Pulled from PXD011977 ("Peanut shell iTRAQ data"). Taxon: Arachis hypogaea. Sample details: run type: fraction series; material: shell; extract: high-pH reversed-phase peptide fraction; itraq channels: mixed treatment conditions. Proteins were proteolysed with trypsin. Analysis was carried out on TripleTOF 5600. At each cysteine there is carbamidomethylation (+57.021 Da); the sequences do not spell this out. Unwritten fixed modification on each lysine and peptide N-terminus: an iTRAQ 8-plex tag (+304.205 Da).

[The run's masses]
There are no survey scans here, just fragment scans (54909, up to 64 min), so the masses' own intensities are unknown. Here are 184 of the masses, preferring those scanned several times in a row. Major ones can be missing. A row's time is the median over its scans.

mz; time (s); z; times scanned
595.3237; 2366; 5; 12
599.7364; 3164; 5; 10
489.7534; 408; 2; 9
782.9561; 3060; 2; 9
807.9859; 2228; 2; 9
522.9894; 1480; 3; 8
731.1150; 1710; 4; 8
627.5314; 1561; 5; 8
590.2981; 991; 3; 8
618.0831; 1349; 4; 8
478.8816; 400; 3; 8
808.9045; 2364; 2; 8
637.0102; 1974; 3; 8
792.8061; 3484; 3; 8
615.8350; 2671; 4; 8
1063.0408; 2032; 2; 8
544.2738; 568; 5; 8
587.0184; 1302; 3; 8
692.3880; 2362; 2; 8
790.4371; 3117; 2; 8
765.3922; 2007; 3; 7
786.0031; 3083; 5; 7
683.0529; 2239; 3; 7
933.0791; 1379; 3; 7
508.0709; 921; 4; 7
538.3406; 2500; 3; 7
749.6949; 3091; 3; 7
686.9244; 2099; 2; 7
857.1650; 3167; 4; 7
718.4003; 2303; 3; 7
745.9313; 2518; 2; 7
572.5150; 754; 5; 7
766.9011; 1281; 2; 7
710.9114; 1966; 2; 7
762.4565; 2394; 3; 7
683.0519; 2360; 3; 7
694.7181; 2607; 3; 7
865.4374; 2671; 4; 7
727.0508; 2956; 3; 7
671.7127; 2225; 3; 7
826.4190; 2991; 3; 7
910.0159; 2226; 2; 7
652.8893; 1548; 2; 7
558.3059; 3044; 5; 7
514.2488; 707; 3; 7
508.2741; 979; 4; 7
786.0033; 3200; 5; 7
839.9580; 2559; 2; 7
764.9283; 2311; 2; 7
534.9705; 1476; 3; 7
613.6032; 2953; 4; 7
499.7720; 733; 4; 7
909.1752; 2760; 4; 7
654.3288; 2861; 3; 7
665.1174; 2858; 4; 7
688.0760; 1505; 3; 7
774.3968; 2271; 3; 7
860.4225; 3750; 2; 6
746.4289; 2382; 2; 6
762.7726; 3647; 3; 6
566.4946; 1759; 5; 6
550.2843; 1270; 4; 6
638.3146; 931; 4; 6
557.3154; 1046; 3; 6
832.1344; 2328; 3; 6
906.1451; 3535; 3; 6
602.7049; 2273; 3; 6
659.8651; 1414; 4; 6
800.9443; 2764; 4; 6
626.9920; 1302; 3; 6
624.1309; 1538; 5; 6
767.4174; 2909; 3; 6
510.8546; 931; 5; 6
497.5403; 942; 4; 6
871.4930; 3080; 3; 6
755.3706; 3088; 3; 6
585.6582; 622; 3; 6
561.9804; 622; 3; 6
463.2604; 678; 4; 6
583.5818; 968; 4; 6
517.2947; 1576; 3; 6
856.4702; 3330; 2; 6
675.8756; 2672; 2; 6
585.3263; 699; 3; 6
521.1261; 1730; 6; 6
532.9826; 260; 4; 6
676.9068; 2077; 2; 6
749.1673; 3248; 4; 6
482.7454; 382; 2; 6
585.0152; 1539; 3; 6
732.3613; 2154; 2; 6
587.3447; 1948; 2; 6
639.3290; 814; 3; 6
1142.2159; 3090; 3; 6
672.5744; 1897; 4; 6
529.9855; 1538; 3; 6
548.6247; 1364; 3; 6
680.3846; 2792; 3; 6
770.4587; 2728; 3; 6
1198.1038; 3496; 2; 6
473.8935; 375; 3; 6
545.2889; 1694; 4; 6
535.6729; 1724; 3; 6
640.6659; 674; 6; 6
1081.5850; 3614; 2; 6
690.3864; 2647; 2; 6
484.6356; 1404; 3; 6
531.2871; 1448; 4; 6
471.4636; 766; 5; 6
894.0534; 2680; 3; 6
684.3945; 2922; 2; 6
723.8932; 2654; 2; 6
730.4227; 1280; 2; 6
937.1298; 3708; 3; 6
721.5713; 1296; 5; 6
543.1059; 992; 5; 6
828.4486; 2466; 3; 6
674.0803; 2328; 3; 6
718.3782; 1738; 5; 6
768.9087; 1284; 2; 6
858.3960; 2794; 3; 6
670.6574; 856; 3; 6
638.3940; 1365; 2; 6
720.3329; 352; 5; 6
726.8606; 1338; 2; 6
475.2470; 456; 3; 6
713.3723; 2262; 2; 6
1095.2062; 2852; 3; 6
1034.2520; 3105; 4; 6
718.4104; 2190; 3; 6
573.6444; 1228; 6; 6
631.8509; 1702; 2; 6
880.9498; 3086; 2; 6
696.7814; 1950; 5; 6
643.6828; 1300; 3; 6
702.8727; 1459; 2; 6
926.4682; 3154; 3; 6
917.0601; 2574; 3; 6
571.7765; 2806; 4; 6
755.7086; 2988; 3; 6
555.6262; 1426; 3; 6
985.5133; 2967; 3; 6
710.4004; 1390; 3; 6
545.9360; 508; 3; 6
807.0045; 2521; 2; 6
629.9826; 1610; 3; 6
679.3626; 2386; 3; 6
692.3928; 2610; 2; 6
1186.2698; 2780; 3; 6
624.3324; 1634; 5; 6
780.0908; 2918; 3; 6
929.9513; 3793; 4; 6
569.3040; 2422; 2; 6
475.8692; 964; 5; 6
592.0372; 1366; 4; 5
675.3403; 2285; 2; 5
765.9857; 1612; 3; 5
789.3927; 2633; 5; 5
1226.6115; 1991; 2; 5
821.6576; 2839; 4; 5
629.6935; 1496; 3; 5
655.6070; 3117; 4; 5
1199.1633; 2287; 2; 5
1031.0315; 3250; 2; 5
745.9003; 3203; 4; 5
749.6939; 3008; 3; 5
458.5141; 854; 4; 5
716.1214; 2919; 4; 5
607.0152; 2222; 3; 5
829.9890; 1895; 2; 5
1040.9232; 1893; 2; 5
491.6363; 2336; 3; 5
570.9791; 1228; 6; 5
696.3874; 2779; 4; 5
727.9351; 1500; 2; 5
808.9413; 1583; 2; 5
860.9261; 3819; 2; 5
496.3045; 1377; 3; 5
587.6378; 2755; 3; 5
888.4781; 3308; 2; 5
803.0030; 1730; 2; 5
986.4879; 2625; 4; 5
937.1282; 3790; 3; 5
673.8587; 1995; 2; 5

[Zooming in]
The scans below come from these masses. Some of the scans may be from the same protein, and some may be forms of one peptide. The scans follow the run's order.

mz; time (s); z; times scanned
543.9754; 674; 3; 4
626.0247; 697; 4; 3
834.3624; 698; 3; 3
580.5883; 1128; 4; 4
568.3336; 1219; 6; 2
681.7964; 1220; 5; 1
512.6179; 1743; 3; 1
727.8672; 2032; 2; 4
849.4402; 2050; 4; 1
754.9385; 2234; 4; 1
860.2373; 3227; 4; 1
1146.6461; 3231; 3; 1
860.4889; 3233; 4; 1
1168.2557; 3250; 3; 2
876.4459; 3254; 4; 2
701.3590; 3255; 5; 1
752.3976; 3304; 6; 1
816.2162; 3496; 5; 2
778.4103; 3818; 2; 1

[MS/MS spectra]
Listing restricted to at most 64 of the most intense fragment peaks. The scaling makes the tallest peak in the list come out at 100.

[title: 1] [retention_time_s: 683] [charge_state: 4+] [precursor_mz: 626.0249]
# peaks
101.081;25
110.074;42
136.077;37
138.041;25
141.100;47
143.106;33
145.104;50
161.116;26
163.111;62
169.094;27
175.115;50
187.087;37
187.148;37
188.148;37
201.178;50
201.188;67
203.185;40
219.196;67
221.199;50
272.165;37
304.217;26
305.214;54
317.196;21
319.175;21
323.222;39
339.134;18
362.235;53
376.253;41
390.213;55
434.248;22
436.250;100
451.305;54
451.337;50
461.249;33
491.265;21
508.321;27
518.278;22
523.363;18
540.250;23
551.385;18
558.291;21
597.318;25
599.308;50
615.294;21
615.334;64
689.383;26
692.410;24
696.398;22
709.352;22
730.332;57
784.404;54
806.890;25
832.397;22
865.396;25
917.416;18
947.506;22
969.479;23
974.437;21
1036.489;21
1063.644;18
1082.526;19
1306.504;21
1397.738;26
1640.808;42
Proposed peptide: MYQGAGGEPGGSMDEDGPAAGSR
Reliability: 90%
Source protein: a variant or close relative of Heat shock cognate 70 kDa protein (Ahy_B03g068396, A0A445A9Y6)
Peak labels: 136.077 (immonium Y), 305.214 (intact tag), 319.175 (y3), 390.213 (y4), 436.250 (b1), 461.249 (y5), 558.291 (y6), 597.318 (y7-H2O), 599.308 (b2), 709.352 (b3-H2O), 784.404 (b4), 969.479 (b7)

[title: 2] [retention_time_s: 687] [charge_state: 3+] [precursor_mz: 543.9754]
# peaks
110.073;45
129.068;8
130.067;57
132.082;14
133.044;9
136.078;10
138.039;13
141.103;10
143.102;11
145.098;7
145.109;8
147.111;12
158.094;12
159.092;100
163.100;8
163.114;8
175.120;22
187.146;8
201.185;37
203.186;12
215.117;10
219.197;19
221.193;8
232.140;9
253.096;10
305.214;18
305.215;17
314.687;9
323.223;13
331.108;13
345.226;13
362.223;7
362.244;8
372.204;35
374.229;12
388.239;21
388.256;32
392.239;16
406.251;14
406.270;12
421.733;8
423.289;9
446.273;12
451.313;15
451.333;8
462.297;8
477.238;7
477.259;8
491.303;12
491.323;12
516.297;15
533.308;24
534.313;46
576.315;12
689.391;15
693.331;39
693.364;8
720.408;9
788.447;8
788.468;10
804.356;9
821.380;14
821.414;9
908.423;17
Proposed peptide: SVHDVVLVGGSTR
Reliability: 99%
Source protein: Heat shock cognate 70 kDa protein (Ahy_B03g068396, A0A445A9Y6)
Peak labels: 110.073 (immonium H), 158.094 (y1-NH3), 175.120 (y1), 305.214 (intact tag), 314.687 (b3++), 372.204 (b4++), 392.239 (b1), 421.733 (b5++), 477.238 (y5), 491.323 (b2), 576.315 (y6), 689.391 (y7), 788.468 (y8)
Probable second peptide in the scan: TQWSQCSTIGR, 3+, precursor 543.27. Ions: 232.140 (y2), 345.226 (y3), 446.273 (y4), 533.308 (y5), 693.331 (y6), 908.423 (y8)

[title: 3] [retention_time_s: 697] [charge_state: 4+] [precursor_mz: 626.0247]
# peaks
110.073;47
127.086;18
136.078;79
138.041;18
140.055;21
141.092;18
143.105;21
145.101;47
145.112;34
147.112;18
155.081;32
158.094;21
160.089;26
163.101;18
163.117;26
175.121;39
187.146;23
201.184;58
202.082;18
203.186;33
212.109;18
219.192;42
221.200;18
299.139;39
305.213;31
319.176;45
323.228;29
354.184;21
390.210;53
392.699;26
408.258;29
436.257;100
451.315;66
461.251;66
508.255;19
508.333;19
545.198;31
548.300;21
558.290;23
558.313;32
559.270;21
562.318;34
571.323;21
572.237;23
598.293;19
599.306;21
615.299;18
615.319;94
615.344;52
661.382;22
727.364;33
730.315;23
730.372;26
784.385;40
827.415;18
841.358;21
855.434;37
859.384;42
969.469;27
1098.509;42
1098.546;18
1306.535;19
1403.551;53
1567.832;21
The same precursor as scan 1 and at about the same time. Recurring here: that scan's b1, b2, b7, y3, y4, y5 and y6.
Proposed peptide: MYQGAGGEPGGSMDEDGPAAGSR
Reliability: 99%
Source protein: a variant or close relative of Heat shock cognate 70 kDa protein (Ahy_B03g068396, A0A445A9Y6)
Peak labels: 127.086 (PG-CO internal), 136.078 (immonium Y), 155.081 (PG internal), 158.094 (y1-NH3), 160.089 (y3++), 175.121 (y1), 202.082 (GGS internal), 305.213 (intact tag), 319.176 (y3), 390.210 (y4), 408.258 (a1), 436.257 (b1), 461.251 (y5), 545.198 (PGGSMD internal), 558.290 (y6), 571.323 (a2), 598.293 (y7-NH3), 599.306 (b2), 615.319 (y7), 727.364 (b3), 784.385 (b4), 855.434 (b5), 859.384 (y9), 969.469 (b7), 1098.509 (b8), 1306.535 (y14)

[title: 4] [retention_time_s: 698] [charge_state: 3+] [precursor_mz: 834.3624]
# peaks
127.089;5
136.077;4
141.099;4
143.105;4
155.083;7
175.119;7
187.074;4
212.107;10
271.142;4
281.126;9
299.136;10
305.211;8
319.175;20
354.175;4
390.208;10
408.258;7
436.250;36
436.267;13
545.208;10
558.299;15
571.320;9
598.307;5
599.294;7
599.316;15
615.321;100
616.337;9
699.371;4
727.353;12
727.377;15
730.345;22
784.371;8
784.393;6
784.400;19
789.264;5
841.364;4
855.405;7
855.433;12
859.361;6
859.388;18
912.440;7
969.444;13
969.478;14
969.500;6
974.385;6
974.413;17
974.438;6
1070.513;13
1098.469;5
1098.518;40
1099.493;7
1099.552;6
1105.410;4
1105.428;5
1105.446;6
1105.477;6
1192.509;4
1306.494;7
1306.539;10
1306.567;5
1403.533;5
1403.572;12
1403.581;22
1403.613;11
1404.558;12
Same neutral mass as scan 3, at another charge and at about the same time. Recurring here: scan 3's b8, y1, y3, y4, y6, y7, y9 and y14.
Proposed peptide: MYQGAGGEPGGSMDEDGPAAGSR
Reliability: 99%
Source protein: a variant or close relative of Heat shock cognate 70 kDa protein (Ahy_B03g068396, A0A445A9Y6)
Peak labels: 136.077 (immonium Y), 155.083 (PG internal), 175.119 (y1), 271.142 (y6-NH3++), 299.136 (PGGS internal), 305.211 (intact tag), 319.175 (y3), 390.208 (y4), 408.258 (a1), 436.250 (b1), 558.299 (y6), 571.320 (a2), 599.316 (b2), 615.321 (y7), 699.371 (a3), 727.377 (b3), 730.345 (y8), 784.400 (b4), 841.364 (y9-H2O), 855.433 (b5), 859.361 (y19++), 859.388 (y9), 912.440 (b6), 969.478 (b7), 974.413 (y10), 1098.518 (b8), 1105.446 (y11), 1192.509 (y12), 1306.539 (y14), 1403.581 (y15)

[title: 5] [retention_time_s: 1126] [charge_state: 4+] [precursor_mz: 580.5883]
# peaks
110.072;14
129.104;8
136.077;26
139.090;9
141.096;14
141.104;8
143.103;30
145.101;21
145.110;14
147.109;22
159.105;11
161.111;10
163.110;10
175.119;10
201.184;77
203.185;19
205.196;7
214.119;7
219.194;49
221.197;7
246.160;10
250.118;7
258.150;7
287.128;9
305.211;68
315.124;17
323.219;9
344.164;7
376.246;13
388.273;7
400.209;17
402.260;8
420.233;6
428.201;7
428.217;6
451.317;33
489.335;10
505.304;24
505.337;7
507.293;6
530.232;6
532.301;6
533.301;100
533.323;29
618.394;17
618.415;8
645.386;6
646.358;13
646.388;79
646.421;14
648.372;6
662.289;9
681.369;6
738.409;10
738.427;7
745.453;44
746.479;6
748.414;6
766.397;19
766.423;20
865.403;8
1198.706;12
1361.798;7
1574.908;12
Proposed peptide: PMIVVNYKGEEK
Reliability: 99%
Source protein: Heat shock cognate 70 kDa protein (Ahy_B03g068396, A0A445A9Y6)
Peak labels: 136.077 (immonium Y), 305.211 (intact tag), 402.260 (b1), 451.317 (y1), 505.304 (a2), 533.301 (b2), 618.394 (a3), 646.388 (b3), 738.427 (y7++), 745.453 (b4), 748.414 (y4-H2O), 766.423 (y4), 1198.706 (y5), 1361.798 (y6), 1574.908 (y8)

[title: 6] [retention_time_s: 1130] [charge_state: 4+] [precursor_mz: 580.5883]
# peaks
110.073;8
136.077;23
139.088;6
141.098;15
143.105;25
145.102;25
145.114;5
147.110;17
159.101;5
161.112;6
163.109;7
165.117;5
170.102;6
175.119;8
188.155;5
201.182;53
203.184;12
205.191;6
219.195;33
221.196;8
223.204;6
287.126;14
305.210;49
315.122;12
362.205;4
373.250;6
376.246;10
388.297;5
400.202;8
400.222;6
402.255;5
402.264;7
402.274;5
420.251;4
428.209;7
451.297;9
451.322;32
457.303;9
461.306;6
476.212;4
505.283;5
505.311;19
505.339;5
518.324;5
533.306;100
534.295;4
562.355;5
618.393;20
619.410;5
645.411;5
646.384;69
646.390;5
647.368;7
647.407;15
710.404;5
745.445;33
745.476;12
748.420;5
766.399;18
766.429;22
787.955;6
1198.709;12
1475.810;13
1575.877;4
The same precursor as scan 5 and at about the same time. Shared peaks include that scan's b1, b2, b3, b4, y1, y4 and y5.
Proposed peptide: PMIVVNYKGEEK
Reliability: 99%
Source protein: Heat shock cognate 70 kDa protein (Ahy_B03g068396, A0A445A9Y6)
Peak labels: 136.077 (immonium Y), 305.210 (intact tag), 402.264 (b1), 451.322 (y1), 505.311 (a2), 533.306 (b2), 562.355 (y2-H2O), 618.393 (a3), 646.390 (b3), 745.445 (b4), 748.420 (y4-H2O), 766.429 (y4), 787.955 (y8++), 1198.709 (y5), 1475.810 (y7)

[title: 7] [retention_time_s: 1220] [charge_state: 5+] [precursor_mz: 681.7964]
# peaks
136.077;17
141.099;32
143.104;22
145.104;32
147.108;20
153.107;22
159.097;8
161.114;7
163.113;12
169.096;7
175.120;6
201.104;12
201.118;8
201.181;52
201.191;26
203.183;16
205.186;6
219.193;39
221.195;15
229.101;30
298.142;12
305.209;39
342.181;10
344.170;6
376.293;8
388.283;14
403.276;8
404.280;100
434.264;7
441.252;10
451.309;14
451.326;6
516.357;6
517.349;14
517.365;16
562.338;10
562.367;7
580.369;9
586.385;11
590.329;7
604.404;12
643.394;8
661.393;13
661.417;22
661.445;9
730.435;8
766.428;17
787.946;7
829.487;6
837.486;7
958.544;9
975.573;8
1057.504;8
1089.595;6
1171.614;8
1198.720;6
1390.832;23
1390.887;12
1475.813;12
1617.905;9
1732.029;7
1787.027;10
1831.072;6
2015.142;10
Against scan 5, this peptide measures about 1085.62 Da heavier. Shared peaks include scan 5's y1, y4 and y5. Shifted by that mass: scan 5's b3 to 1732.029 (b11 here), b4 to 1831.072 (b12 here).
Proposed peptide: VISGPAEKPMIVVNYKGEEK
Reliability: 99%
Source protein: a variant or close relative of Heat shock cognate 70 kDa protein (Ahy_B03g068396, A0A445A9Y6)
Peak labels: 136.077 (immonium Y), 342.181 (PMI internal), 376.293 (a1), 404.280 (b1), 441.252 (PMIV internal), 451.326 (y1), 517.365 (b2), 580.369 (y2), 586.385 (b3-H2O), 604.404 (b3), 661.417 (b4), 730.435 (PAEK internal), 766.428 (y4), 787.946 (y8++), 837.486 (y9++), 958.544 (b7), 1198.720 (y5), 1390.832 (b8), 1475.813 (y7), 1732.029 (b11), 1787.027 (y10), 1831.072 (b12), 2015.142 (y12)

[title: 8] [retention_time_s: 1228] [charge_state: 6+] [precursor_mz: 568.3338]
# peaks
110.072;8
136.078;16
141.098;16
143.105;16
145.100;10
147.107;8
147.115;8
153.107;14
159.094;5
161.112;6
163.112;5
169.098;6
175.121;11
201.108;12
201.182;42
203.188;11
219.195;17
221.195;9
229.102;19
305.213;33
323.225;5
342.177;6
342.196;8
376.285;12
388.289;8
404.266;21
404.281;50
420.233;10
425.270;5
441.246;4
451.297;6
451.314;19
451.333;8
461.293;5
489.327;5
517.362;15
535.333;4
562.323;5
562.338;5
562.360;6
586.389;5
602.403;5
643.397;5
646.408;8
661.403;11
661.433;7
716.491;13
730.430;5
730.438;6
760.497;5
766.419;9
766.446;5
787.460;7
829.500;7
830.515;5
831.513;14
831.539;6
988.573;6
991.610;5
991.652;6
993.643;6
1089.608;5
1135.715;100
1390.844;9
Same neutral mass as scan 7, at another charge and at about the same time. Recurring here: scan 7's b1, b2, b4, b8 and y4.
Proposed peptide: VISGPAEKPMIVVNYKGEEK
Reliability: 90%
Source protein: a variant or close relative of Heat shock cognate 70 kDa protein (Ahy_B03g068396, A0A445A9Y6)
Peak labels: 136.078 (immonium Y), 305.213 (intact tag), 376.285 (a1), 404.281 (b1), 451.314 (y1), 517.362 (b2), 562.338 (y2-H2O), 586.389 (b3-H2O), 643.397 (b4-H2O), 661.403 (b4), 730.438 (PAEK internal), 766.419 (y4), 829.500 (b6), 1390.844 (b8)

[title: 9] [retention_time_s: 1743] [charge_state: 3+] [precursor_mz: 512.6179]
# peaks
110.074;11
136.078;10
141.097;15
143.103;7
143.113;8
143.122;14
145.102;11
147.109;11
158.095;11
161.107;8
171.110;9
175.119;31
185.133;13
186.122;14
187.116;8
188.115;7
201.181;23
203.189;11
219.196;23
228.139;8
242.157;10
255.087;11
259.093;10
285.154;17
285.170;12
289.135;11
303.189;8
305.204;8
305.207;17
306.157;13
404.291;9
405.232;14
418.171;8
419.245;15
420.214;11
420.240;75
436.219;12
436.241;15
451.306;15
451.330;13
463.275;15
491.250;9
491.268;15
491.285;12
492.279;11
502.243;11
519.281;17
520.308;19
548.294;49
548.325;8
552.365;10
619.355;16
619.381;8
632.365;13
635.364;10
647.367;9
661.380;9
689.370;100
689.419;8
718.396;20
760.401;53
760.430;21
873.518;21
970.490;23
Proposed peptide: DAGVISGLNVMR
Reliability: 99%
Source protein: Heat shock cognate 70 kDa protein (Ahy_B03g068396, A0A445A9Y6)
Peak labels: 158.095 (y1-NH3), 175.119 (y1), 285.154 (GLN internal), 289.135 (y2-NH3), 306.157 (y2), 405.232 (y3), 420.240 (b1), 436.241 (y8-H2O++), 463.275 (a2), 491.285 (b2), 502.243 (y4-NH3), 519.281 (y4), 520.308 (a3), 548.294 (b3), 632.365 (y5), 647.367 (b4), 689.370 (y6)

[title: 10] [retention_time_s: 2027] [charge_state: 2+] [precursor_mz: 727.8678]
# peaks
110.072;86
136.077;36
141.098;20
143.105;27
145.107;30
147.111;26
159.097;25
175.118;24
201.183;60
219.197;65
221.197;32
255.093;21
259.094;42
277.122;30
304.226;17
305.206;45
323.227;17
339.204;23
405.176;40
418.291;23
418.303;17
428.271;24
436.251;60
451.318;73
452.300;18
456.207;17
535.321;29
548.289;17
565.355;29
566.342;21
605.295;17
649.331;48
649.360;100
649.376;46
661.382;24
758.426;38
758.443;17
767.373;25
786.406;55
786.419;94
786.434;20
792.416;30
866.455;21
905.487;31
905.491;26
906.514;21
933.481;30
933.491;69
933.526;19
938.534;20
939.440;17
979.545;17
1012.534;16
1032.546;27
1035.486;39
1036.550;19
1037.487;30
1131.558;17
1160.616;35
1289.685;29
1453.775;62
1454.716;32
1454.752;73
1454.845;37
Proposed peptide: MVNHFVQEF
Reliability: 99%
Source protein: Heat shock cognate 70 kDa protein (Ahy_B03g068396, A0A445A9Y6)
Peak labels: 110.072 (immonium H), 277.122 (y2-H2O), 405.176 (y3-H2O), 436.251 (b1), 535.321 (b2), 649.360 (b3), 758.426 (a4), 786.419 (b4), 905.491 (a5), 933.491 (b5), 1032.546 (b6), 1160.616 (b7)

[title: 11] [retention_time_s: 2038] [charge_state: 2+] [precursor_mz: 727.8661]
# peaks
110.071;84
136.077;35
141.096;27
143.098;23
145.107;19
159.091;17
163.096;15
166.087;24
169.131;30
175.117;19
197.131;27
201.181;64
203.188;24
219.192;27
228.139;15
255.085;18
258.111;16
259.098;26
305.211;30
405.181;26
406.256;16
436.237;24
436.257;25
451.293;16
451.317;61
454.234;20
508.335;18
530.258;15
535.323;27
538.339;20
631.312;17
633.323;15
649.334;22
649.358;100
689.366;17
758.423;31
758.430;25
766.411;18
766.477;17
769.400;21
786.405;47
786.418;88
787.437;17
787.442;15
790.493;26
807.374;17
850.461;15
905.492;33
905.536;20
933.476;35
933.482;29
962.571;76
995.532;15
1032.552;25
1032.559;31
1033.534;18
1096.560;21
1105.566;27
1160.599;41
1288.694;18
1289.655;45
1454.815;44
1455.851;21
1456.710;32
The same precursor as scan 10 and at about the same time. Shared peaks include scan 10's b1, b2, b3, b4, b5, b6 and b7.
Proposed peptide: MVNHFVQEF
Reliability: 99%
Source protein: Heat shock cognate 70 kDa protein (Ahy_B03g068396, A0A445A9Y6)
Peak labels: 110.071 (immonium H), 166.087 (y1), 305.211 (intact tag), 405.181 (y3-H2O), 436.257 (b1), 535.323 (b2), 649.358 (b3), 758.423 (a4), 769.400 (b4-NH3), 786.418 (b4), 905.492 (a5), 933.482 (b5), 1032.559 (b6), 1160.599 (b7), 1289.655 (b8)

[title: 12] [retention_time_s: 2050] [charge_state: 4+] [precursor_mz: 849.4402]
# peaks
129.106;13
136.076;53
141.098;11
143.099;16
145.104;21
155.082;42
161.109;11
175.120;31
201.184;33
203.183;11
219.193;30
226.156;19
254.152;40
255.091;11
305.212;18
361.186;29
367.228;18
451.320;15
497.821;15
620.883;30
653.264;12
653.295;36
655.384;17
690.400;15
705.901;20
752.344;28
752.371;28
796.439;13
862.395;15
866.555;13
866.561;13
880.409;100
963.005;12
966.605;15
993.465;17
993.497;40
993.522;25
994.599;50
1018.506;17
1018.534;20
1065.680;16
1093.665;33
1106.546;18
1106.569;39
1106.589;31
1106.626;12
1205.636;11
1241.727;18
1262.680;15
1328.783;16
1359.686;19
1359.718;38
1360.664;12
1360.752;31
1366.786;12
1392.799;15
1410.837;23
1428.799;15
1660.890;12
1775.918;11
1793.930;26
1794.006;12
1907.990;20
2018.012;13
Proposed peptide: KEQVFSTYSDNQPGVLIQVYEGER
Reliability: 99%
Source protein: Heat shock cognate 70 kDa protein (Ahy_B03g068396, A0A445A9Y6)
Peak labels: 136.076 (immonium Y), 155.082 (PG internal), 175.120 (y1), 254.152 (PGV internal), 305.212 (intact tag), 361.186 (y3), 620.883 (b5++), 653.295 (y5), 655.384 (b6-H2O++), 705.901 (b7-H2O++), 752.344 (y6), 796.439 (b8++), 862.395 (y7-H2O), 866.555 (b2), 880.409 (y7), 966.605 (a3), 993.497 (y8), 994.599 (b3), 1018.534 (b12++), 1065.680 (a4), 1093.665 (b4), 1106.589 (y9), 1205.636 (y10), 1262.680 (y11), 1359.718 (y12), 1410.837 (b7-H2O), 1660.890 (b9-H2O), 1775.918 (b10-H2O), 1793.930 (b10), 1907.990 (b11), 2018.012 (b12-H2O)

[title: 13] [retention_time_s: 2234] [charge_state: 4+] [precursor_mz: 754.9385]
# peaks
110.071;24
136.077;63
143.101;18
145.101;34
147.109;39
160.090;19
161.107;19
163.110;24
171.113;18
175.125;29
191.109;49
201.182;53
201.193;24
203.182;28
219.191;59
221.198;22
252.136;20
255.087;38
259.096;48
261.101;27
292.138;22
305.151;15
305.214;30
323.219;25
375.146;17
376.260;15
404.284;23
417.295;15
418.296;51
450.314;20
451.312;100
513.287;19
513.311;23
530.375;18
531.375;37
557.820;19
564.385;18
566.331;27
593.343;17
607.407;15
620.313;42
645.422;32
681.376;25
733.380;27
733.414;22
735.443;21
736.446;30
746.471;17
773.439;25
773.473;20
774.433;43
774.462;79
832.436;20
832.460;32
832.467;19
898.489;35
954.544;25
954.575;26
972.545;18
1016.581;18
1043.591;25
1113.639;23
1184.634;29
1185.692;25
Proposed peptide: IINEPTAAAIAYGLDKKASR via the M+2 peak
Reliability: 65%
Other contenders: something unlisted (35%)
Source protein: a variant or close relative of Heat shock cognate 70 kDa protein (Ahy_B03g068396, A0A445A9Y6), if the peptide is right
Peak labels: 136.077 (immonium Y), 305.214 (intact tag), 418.296 (b1), 531.375 (b2), 593.343 (y17++++), 645.422 (b3), 746.471 (a4), 774.462 (b4), 954.544 (b6-H2O), 1043.591 (b7), 1185.692 (b9)

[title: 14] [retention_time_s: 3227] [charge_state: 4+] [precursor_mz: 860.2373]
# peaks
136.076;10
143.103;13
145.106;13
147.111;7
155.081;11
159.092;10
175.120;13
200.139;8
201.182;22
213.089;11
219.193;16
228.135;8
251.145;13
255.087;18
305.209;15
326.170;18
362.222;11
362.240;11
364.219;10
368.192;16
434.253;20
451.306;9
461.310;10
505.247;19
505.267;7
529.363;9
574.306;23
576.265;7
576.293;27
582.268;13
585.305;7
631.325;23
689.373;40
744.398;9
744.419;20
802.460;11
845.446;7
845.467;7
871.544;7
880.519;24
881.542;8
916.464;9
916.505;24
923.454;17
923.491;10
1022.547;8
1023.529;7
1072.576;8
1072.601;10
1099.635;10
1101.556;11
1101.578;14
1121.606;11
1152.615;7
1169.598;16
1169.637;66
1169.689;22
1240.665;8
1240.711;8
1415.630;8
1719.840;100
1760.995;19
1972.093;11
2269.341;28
Proposed peptide: GPN[+0.9840]GLTQQILKPDLIAPGVNILAGWSR
Reliability: 98%
Source protein: Subtilisin-like protease SBT1.7 (Ahy_A01g003473, A0A445ETI5)
Peak labels: 155.081 (PG internal), 159.092 (immonium W), 175.120 (y1), 200.139 (NI-CO internal), 213.089 (PN[+0.9840] internal), 228.135 (NI internal), 326.170 (PDL internal), 362.240 (b1), 368.192 (PGVN internal), 505.247 (y4), 574.306 (b3), 576.293 (y5), 631.325 (b4), 689.373 (y6), 744.419 (b5), 802.460 (y7), 845.467 (b6), 880.519 (b11++), 916.505 (y8), 1072.601 (y10), 1099.635 (b15++), 1101.578 (b8), 1152.615 (y11-NH3), 1169.637 (y11), 1240.665 (y12), 1972.093 (b13), 2269.341 (b16)

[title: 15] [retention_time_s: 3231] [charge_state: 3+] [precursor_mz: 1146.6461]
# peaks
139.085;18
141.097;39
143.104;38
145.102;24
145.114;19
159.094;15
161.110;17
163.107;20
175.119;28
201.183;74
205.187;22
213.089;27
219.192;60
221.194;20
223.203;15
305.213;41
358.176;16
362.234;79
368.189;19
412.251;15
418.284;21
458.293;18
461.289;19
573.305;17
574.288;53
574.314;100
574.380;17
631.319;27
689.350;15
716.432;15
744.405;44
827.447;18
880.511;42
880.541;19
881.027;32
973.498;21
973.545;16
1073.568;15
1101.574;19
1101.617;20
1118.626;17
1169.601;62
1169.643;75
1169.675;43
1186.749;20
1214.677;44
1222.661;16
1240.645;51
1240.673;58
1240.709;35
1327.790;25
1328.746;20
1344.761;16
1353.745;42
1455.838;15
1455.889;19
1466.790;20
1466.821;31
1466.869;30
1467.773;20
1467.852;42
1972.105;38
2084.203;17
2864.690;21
The same neutral mass as scan 14, in a different charge state and at about the same time. The peaks in common include scan 14's b1, b3, b5, b8, b13, y1, y11 and y12.
Proposed peptide: GPN[+0.9840]GLTQQILKPDLIAPGVNILAGWSR
Reliability: 90%
Source protein: Subtilisin-like protease SBT1.7 (Ahy_A01g003473, A0A445ETI5)
Peak labels: 159.094 (immonium W), 175.119 (y1), 305.213 (intact tag), 362.234 (b1), 574.314 (b3), 744.405 (b5), 827.447 (b6-H2O), 880.541 (b11++), 973.545 (b7), 1101.574 (b8), 1169.643 (y11), 1214.677 (b9), 1222.661 (y12-H2O), 1240.673 (y12), 1353.745 (y13), 1466.869 (y14), 1972.105 (b13), 2864.690 (y24)

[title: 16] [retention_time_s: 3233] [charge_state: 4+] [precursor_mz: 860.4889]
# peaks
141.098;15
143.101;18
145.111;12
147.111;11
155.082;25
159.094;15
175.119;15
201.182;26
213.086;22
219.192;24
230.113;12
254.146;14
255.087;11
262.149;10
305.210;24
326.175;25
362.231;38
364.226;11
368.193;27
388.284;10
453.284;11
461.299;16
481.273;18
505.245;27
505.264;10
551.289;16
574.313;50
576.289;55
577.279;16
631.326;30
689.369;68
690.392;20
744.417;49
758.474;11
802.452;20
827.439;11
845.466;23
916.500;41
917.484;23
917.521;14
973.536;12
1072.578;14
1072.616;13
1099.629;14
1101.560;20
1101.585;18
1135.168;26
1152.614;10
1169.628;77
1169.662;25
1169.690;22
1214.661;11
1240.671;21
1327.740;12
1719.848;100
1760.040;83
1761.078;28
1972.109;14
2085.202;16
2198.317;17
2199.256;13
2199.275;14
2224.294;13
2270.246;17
Proposed peptide: GPN[+0.9840]GLTQQILKPDLIAPGVNILAGWSR via the M+1 peak
Reliability: 90%
Source protein: Subtilisin-like protease SBT1.7 (Ahy_A01g003473, A0A445ETI5)
Peak labels: 155.082 (PG internal), 159.094 (immonium W), 175.119 (y1), 213.086 (PN[+0.9840] internal), 230.113 (TQ internal), 262.149 (y2), 305.210 (intact tag), 362.231 (b1), 368.193 (PGVN internal), 481.273 (PGVNI internal), 505.245 (y4), 574.313 (b3), 576.289 (y5), 631.326 (b4), 689.369 (y6), 744.417 (b5), 802.452 (y7), 827.439 (b6-H2O), 845.466 (b6), 916.500 (y8), 973.536 (b7), 1072.578 (y10), 1099.629 (b15++), 1101.585 (b8), 1135.168 (b16++), 1152.614 (y11-NH3), 1169.628 (y11), 1214.661 (b9), 1240.671 (y12), 1327.740 (b10), 1760.040 (b11), 1972.109 (b13), 2085.202 (b14), 2198.317 (b15), 2224.294 (y18)

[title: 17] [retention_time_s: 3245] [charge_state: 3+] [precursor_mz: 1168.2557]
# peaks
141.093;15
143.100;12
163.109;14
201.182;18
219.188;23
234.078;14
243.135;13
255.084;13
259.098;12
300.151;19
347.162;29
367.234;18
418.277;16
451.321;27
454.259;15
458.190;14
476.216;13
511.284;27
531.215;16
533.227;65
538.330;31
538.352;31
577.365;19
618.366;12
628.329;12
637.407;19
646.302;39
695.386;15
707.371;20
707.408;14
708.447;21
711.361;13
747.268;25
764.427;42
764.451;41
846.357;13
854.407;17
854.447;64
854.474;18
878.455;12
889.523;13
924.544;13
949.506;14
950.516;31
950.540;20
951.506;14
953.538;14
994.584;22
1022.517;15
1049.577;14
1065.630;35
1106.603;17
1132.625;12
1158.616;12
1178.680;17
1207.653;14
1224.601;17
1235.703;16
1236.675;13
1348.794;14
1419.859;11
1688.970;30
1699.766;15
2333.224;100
Proposed peptide: SSDLFPASDSSSDVIVGVLDTGVWPESK
Reliability: 90%
Source protein: Subtilisin-like protease SBT1.7 (Ahy_A01g003473, A0A445ETI5)
Peak labels: 451.321 (y1), 538.352 (y2), 707.371 (b4), 764.451 (y4), 854.447 (b5), 950.516 (y5), 951.506 (b6), 1049.577 (y6), 1106.603 (y7), 1207.653 (y8), 1224.601 (b9), 1699.766 (b14)

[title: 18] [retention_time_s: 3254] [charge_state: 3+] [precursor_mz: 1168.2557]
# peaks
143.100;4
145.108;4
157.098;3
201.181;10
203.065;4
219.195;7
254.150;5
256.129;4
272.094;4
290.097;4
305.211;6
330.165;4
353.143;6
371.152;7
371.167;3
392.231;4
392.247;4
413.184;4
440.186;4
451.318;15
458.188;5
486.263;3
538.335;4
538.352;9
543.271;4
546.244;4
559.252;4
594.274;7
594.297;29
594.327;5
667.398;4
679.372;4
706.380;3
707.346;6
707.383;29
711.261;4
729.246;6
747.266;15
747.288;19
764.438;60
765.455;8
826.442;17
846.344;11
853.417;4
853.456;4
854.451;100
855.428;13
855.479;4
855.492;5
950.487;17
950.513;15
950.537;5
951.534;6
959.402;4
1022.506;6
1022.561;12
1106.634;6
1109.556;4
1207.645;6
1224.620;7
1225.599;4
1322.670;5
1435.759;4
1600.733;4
The same precursor as scan 17 and at about the same time. The peaks in common include scan 17's b4, b5, b9, y1, y2, y4, y5 and y8.
Proposed peptide: SSDLFPASDSSSDVIVGVLDTGVWPESK
Reliability: 99%
Source protein: Subtilisin-like protease SBT1.7 (Ahy_A01g003473, A0A445ETI5)
Peak labels: 157.098 (VG internal), 203.065 (SD internal), 256.129 (PAS internal), 290.097 (SDS internal), 305.211 (intact tag), 330.165 (LDT internal), 392.247 (b1), 413.184 (WPE internal), 451.318 (y1), 458.188 (PASDS internal), 538.352 (y2), 594.297 (b3), 667.398 (y3), 707.383 (b4), 764.438 (y4), 854.451 (b5), 950.537 (y5), 1022.561 (b7), 1106.634 (y7), 1109.556 (b8), 1207.645 (y8), 1224.620 (b9), 1322.670 (y9), 1435.759 (y10), 1600.733 (b13)

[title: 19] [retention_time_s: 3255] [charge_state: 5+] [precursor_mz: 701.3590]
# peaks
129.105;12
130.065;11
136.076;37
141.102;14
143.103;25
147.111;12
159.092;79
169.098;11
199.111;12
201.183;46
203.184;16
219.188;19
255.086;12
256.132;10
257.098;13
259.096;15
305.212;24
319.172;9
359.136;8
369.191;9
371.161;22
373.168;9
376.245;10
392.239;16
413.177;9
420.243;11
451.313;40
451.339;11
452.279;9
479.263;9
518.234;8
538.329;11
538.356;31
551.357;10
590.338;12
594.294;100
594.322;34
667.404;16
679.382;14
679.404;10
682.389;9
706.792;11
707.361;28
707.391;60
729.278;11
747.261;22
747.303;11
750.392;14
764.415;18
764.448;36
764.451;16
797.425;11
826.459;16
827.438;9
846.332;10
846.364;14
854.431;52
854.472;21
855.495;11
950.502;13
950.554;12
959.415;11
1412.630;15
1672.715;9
Same neutral mass as scan 17, in a different charge state and at about the same time. The peaks in common include that scan's y1, y2 and y4.
Proposed peptide: SSDLFPASDSSSDVIVGVLDTGVWPESK
Reliability: 90%
Source protein: Subtilisin-like protease SBT1.7 (Ahy_A01g003473, A0A445ETI5)
Peak labels: 159.092 (immonium W), 256.132 (PAS internal), 305.212 (intact tag), 371.161 (PASD internal), 392.239 (b1), 451.313 (y1), 538.356 (y2), 594.294 (b3), 667.404 (y3), 707.391 (b4), 764.448 (y4), 826.459 (a5), 854.472 (b5)

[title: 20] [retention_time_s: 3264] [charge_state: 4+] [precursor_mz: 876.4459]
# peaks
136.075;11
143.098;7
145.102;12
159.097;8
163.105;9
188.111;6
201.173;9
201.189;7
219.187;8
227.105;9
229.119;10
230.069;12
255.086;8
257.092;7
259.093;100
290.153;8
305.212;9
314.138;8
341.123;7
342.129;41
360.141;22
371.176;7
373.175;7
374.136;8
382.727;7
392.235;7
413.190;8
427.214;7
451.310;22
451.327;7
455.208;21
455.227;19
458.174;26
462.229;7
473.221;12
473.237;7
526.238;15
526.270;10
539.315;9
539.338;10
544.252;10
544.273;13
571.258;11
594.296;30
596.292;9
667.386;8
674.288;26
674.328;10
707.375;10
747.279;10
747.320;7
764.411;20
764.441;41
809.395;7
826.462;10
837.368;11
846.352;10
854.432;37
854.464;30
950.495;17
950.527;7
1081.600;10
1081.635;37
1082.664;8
The same neutral mass as scan 19, at another charge and at about the same time. Shared peaks include scan 19's b1, b3, b4, b5, y1 and y4.
Proposed peptide: SSDLFPASDSSSDVIVGVLDTGVWPESK
Reliability: 90%
Source protein: Subtilisin-like protease SBT1.7 (Ahy_A01g003473, A0A445ETI5)
Peak labels: 305.212 (intact tag), 382.727 (y4++), 392.235 (b1), 451.310 (y1), 594.296 (b3), 667.386 (y3), 707.375 (b4), 764.441 (y4), 854.464 (b5), 950.527 (y5)

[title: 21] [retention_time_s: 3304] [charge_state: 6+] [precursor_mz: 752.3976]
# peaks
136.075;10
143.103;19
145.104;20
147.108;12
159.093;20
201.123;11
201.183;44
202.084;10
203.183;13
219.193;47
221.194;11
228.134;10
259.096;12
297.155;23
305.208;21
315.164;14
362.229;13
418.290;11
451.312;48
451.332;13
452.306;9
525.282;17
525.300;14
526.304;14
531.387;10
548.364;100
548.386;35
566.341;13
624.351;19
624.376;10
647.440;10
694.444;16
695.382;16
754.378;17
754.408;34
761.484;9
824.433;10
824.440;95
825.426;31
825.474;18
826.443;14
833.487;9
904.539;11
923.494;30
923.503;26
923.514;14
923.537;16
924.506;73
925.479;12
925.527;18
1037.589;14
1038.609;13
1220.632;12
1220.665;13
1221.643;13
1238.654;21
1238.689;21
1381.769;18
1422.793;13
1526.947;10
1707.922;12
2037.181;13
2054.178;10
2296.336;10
Proposed peptide: KKIEDAIEQSIQWLDSNQLAEADEFEDK
Reliability: 60%
Other contenders: something unlisted (40%)
Source protein: a variant or close relative of Heat shock cognate 70 kDa protein (Ahy_B03g068396, A0A445A9Y6), if the peptide is right
Peak labels: 159.093 (immonium W), 305.208 (intact tag), 451.312 (y1), 566.341 (y2), 695.382 (y3), 824.440 (y4-H2O), 825.426 (y4-NH3), 1526.947 (b5), 2037.181 (b10-H2O), 2296.336 (b12)

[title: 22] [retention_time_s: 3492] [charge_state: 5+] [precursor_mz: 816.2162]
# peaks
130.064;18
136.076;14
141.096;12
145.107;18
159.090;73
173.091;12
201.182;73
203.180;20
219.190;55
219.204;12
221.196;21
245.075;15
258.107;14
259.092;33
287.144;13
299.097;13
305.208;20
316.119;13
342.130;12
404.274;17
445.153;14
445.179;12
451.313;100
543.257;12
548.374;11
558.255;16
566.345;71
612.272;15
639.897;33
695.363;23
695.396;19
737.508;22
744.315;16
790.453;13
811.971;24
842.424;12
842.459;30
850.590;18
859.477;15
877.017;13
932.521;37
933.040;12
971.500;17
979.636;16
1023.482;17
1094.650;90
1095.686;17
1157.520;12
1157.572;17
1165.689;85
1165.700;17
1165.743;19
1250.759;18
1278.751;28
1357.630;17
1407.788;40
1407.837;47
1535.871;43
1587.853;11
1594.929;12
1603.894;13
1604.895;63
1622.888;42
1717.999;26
Proposed peptide: KIEDAIEQSIQWLDSNQLAEADEFEDK
Reliability: 99%
Source protein: a variant or close relative of Heat shock cognate 70 kDa protein (Ahy_B03g068396, A0A445A9Y6)
Peak labels: 159.090 (immonium W), 245.075 (ED internal), 258.107 (EQ internal), 445.153 (EADE internal), 451.313 (y1), 543.257 (QWLD internal), 566.345 (y2), 639.897 (b6++), 695.396 (y3), 737.508 (b1), 811.971 (b9++), 842.459 (y4), 850.590 (b2), 932.521 (b11++), 971.500 (y5), 979.636 (b3), 1094.650 (b4), 1157.572 (y7), 1165.700 (b5), 1357.630 (y9), 1407.837 (b7), 1535.871 (b8), 1604.895 (b9-H2O), 1717.999 (b10-H2O)

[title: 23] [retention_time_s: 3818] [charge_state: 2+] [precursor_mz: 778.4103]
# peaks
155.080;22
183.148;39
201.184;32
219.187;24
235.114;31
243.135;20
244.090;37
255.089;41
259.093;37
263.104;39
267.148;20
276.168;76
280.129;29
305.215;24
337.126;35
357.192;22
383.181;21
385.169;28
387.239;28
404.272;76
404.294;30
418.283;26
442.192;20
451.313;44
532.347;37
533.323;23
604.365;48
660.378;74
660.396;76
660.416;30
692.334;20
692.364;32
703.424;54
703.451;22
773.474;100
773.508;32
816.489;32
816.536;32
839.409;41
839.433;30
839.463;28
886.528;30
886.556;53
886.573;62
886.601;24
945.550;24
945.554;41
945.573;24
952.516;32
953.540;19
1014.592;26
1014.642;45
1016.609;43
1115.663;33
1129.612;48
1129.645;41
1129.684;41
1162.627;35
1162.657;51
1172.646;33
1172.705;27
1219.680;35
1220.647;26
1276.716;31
Proposed peptide: VQQLLQDFFN
Reliability: 99%
Source protein: Heat shock cognate 70 kDa protein (Ahy_B03g068396, A0A445A9Y6)
Peak labels: 263.104 (y2-NH3), 280.129 (y2), 305.215 (intact tag), 532.347 (b2), 660.396 (b3), 773.474 (b4), 886.573 (b5), 1014.642 (b6), 1129.645 (b7), 1276.716 (b8)

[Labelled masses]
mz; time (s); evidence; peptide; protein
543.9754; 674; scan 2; SVHDVVLVGGSTR; Heat shock cognate 70 kDa protein (A0A445A9Y6)
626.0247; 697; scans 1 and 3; MYQGAGGEPGGSMDEDGPAAGSR; a variant or close relative of Heat shock cognate 70 kDa protein (A0A445A9Y6)
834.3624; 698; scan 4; MYQGAGGEPGGSMDEDGPAAGSR; a variant or close relative of Heat shock cognate 70 kDa protein (A0A445A9Y6)
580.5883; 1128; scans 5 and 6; PMIVVNYKGEEK; Heat shock cognate 70 kDa protein (A0A445A9Y6)
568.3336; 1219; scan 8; VISGPAEKPMIVVNYKGEEK; a variant or close relative of Heat shock cognate 70 kDa protein (A0A445A9Y6)
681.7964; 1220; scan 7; VISGPAEKPMIVVNYKGEEK; a variant or close relative of Heat shock cognate 70 kDa protein (A0A445A9Y6)
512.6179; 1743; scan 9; DAGVISGLNVMR; Heat shock cognate 70 kDa protein (A0A445A9Y6)
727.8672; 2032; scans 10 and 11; MVNHFVQEF; Heat shock cognate 70 kDa protein (A0A445A9Y6)
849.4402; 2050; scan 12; KEQVFSTYSDNQPGVLIQVYEGER; Heat shock cognate 70 kDa protein (A0A445A9Y6)
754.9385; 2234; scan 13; IINEPTAAAIAYGLDKKASR via the M+2 peak (uncertain); a variant or close relative of Heat shock cognate 70 kDa protein (A0A445A9Y6), if the peptide is right
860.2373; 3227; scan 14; GPN[+0.9840]GLTQQILKPDLIAPGVNILAGWSR; Subtilisin-like protease SBT1.7 (A0A445ETI5)
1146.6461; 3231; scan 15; GPN[+0.9840]GLTQQILKPDLIAPGVNILAGWSR; Subtilisin-like protease SBT1.7 (A0A445ETI5)
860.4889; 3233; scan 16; GPN[+0.9840]GLTQQILKPDLIAPGVNILAGWSR via the M+1 peak; Subtilisin-like protease SBT1.7 (A0A445ETI5)
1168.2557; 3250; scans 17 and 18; SSDLFPASDSSSDVIVGVLDTGVWPESK; Subtilisin-like protease SBT1.7 (A0A445ETI5)
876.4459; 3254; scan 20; SSDLFPASDSSSDVIVGVLDTGVWPESK; Subtilisin-like protease SBT1.7 (A0A445ETI5)
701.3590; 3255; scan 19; SSDLFPASDSSSDVIVGVLDTGVWPESK; Subtilisin-like protease SBT1.7 (A0A445ETI5)
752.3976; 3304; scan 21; KKIEDAIEQSIQWLDSNQLAEADEFEDK (uncertain); a variant or close relative of Heat shock cognate 70 kDa protein (A0A445A9Y6), if the peptide is right
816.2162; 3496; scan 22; KIEDAIEQSIQWLDSNQLAEADEFEDK; a variant or close relative of Heat shock cognate 70 kDa protein (A0A445A9Y6)
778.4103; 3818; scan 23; VQQLLQDFFN; Heat shock cognate 70 kDa protein (A0A445A9Y6)

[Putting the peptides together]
- Scans 1, 2, 3, 4, 5, 6, 7, 8, 9, 10, 11, 12, 22 and 23: 9 peptides of Heat shock cognate 70 kDa protein (Ahy_B03g068396, A0A445A9Y6) or of its close relatives. Scans 13 and 21 may belong here too.
- Scans 14, 15, 16, 17, 18, 19 and 20: 2 peptides of Subtilisin-like protease SBT1.7 (Ahy_A01g003473, A0A445ETI5). These scans cover residues 119-146 and 492-518 of its 755 residues.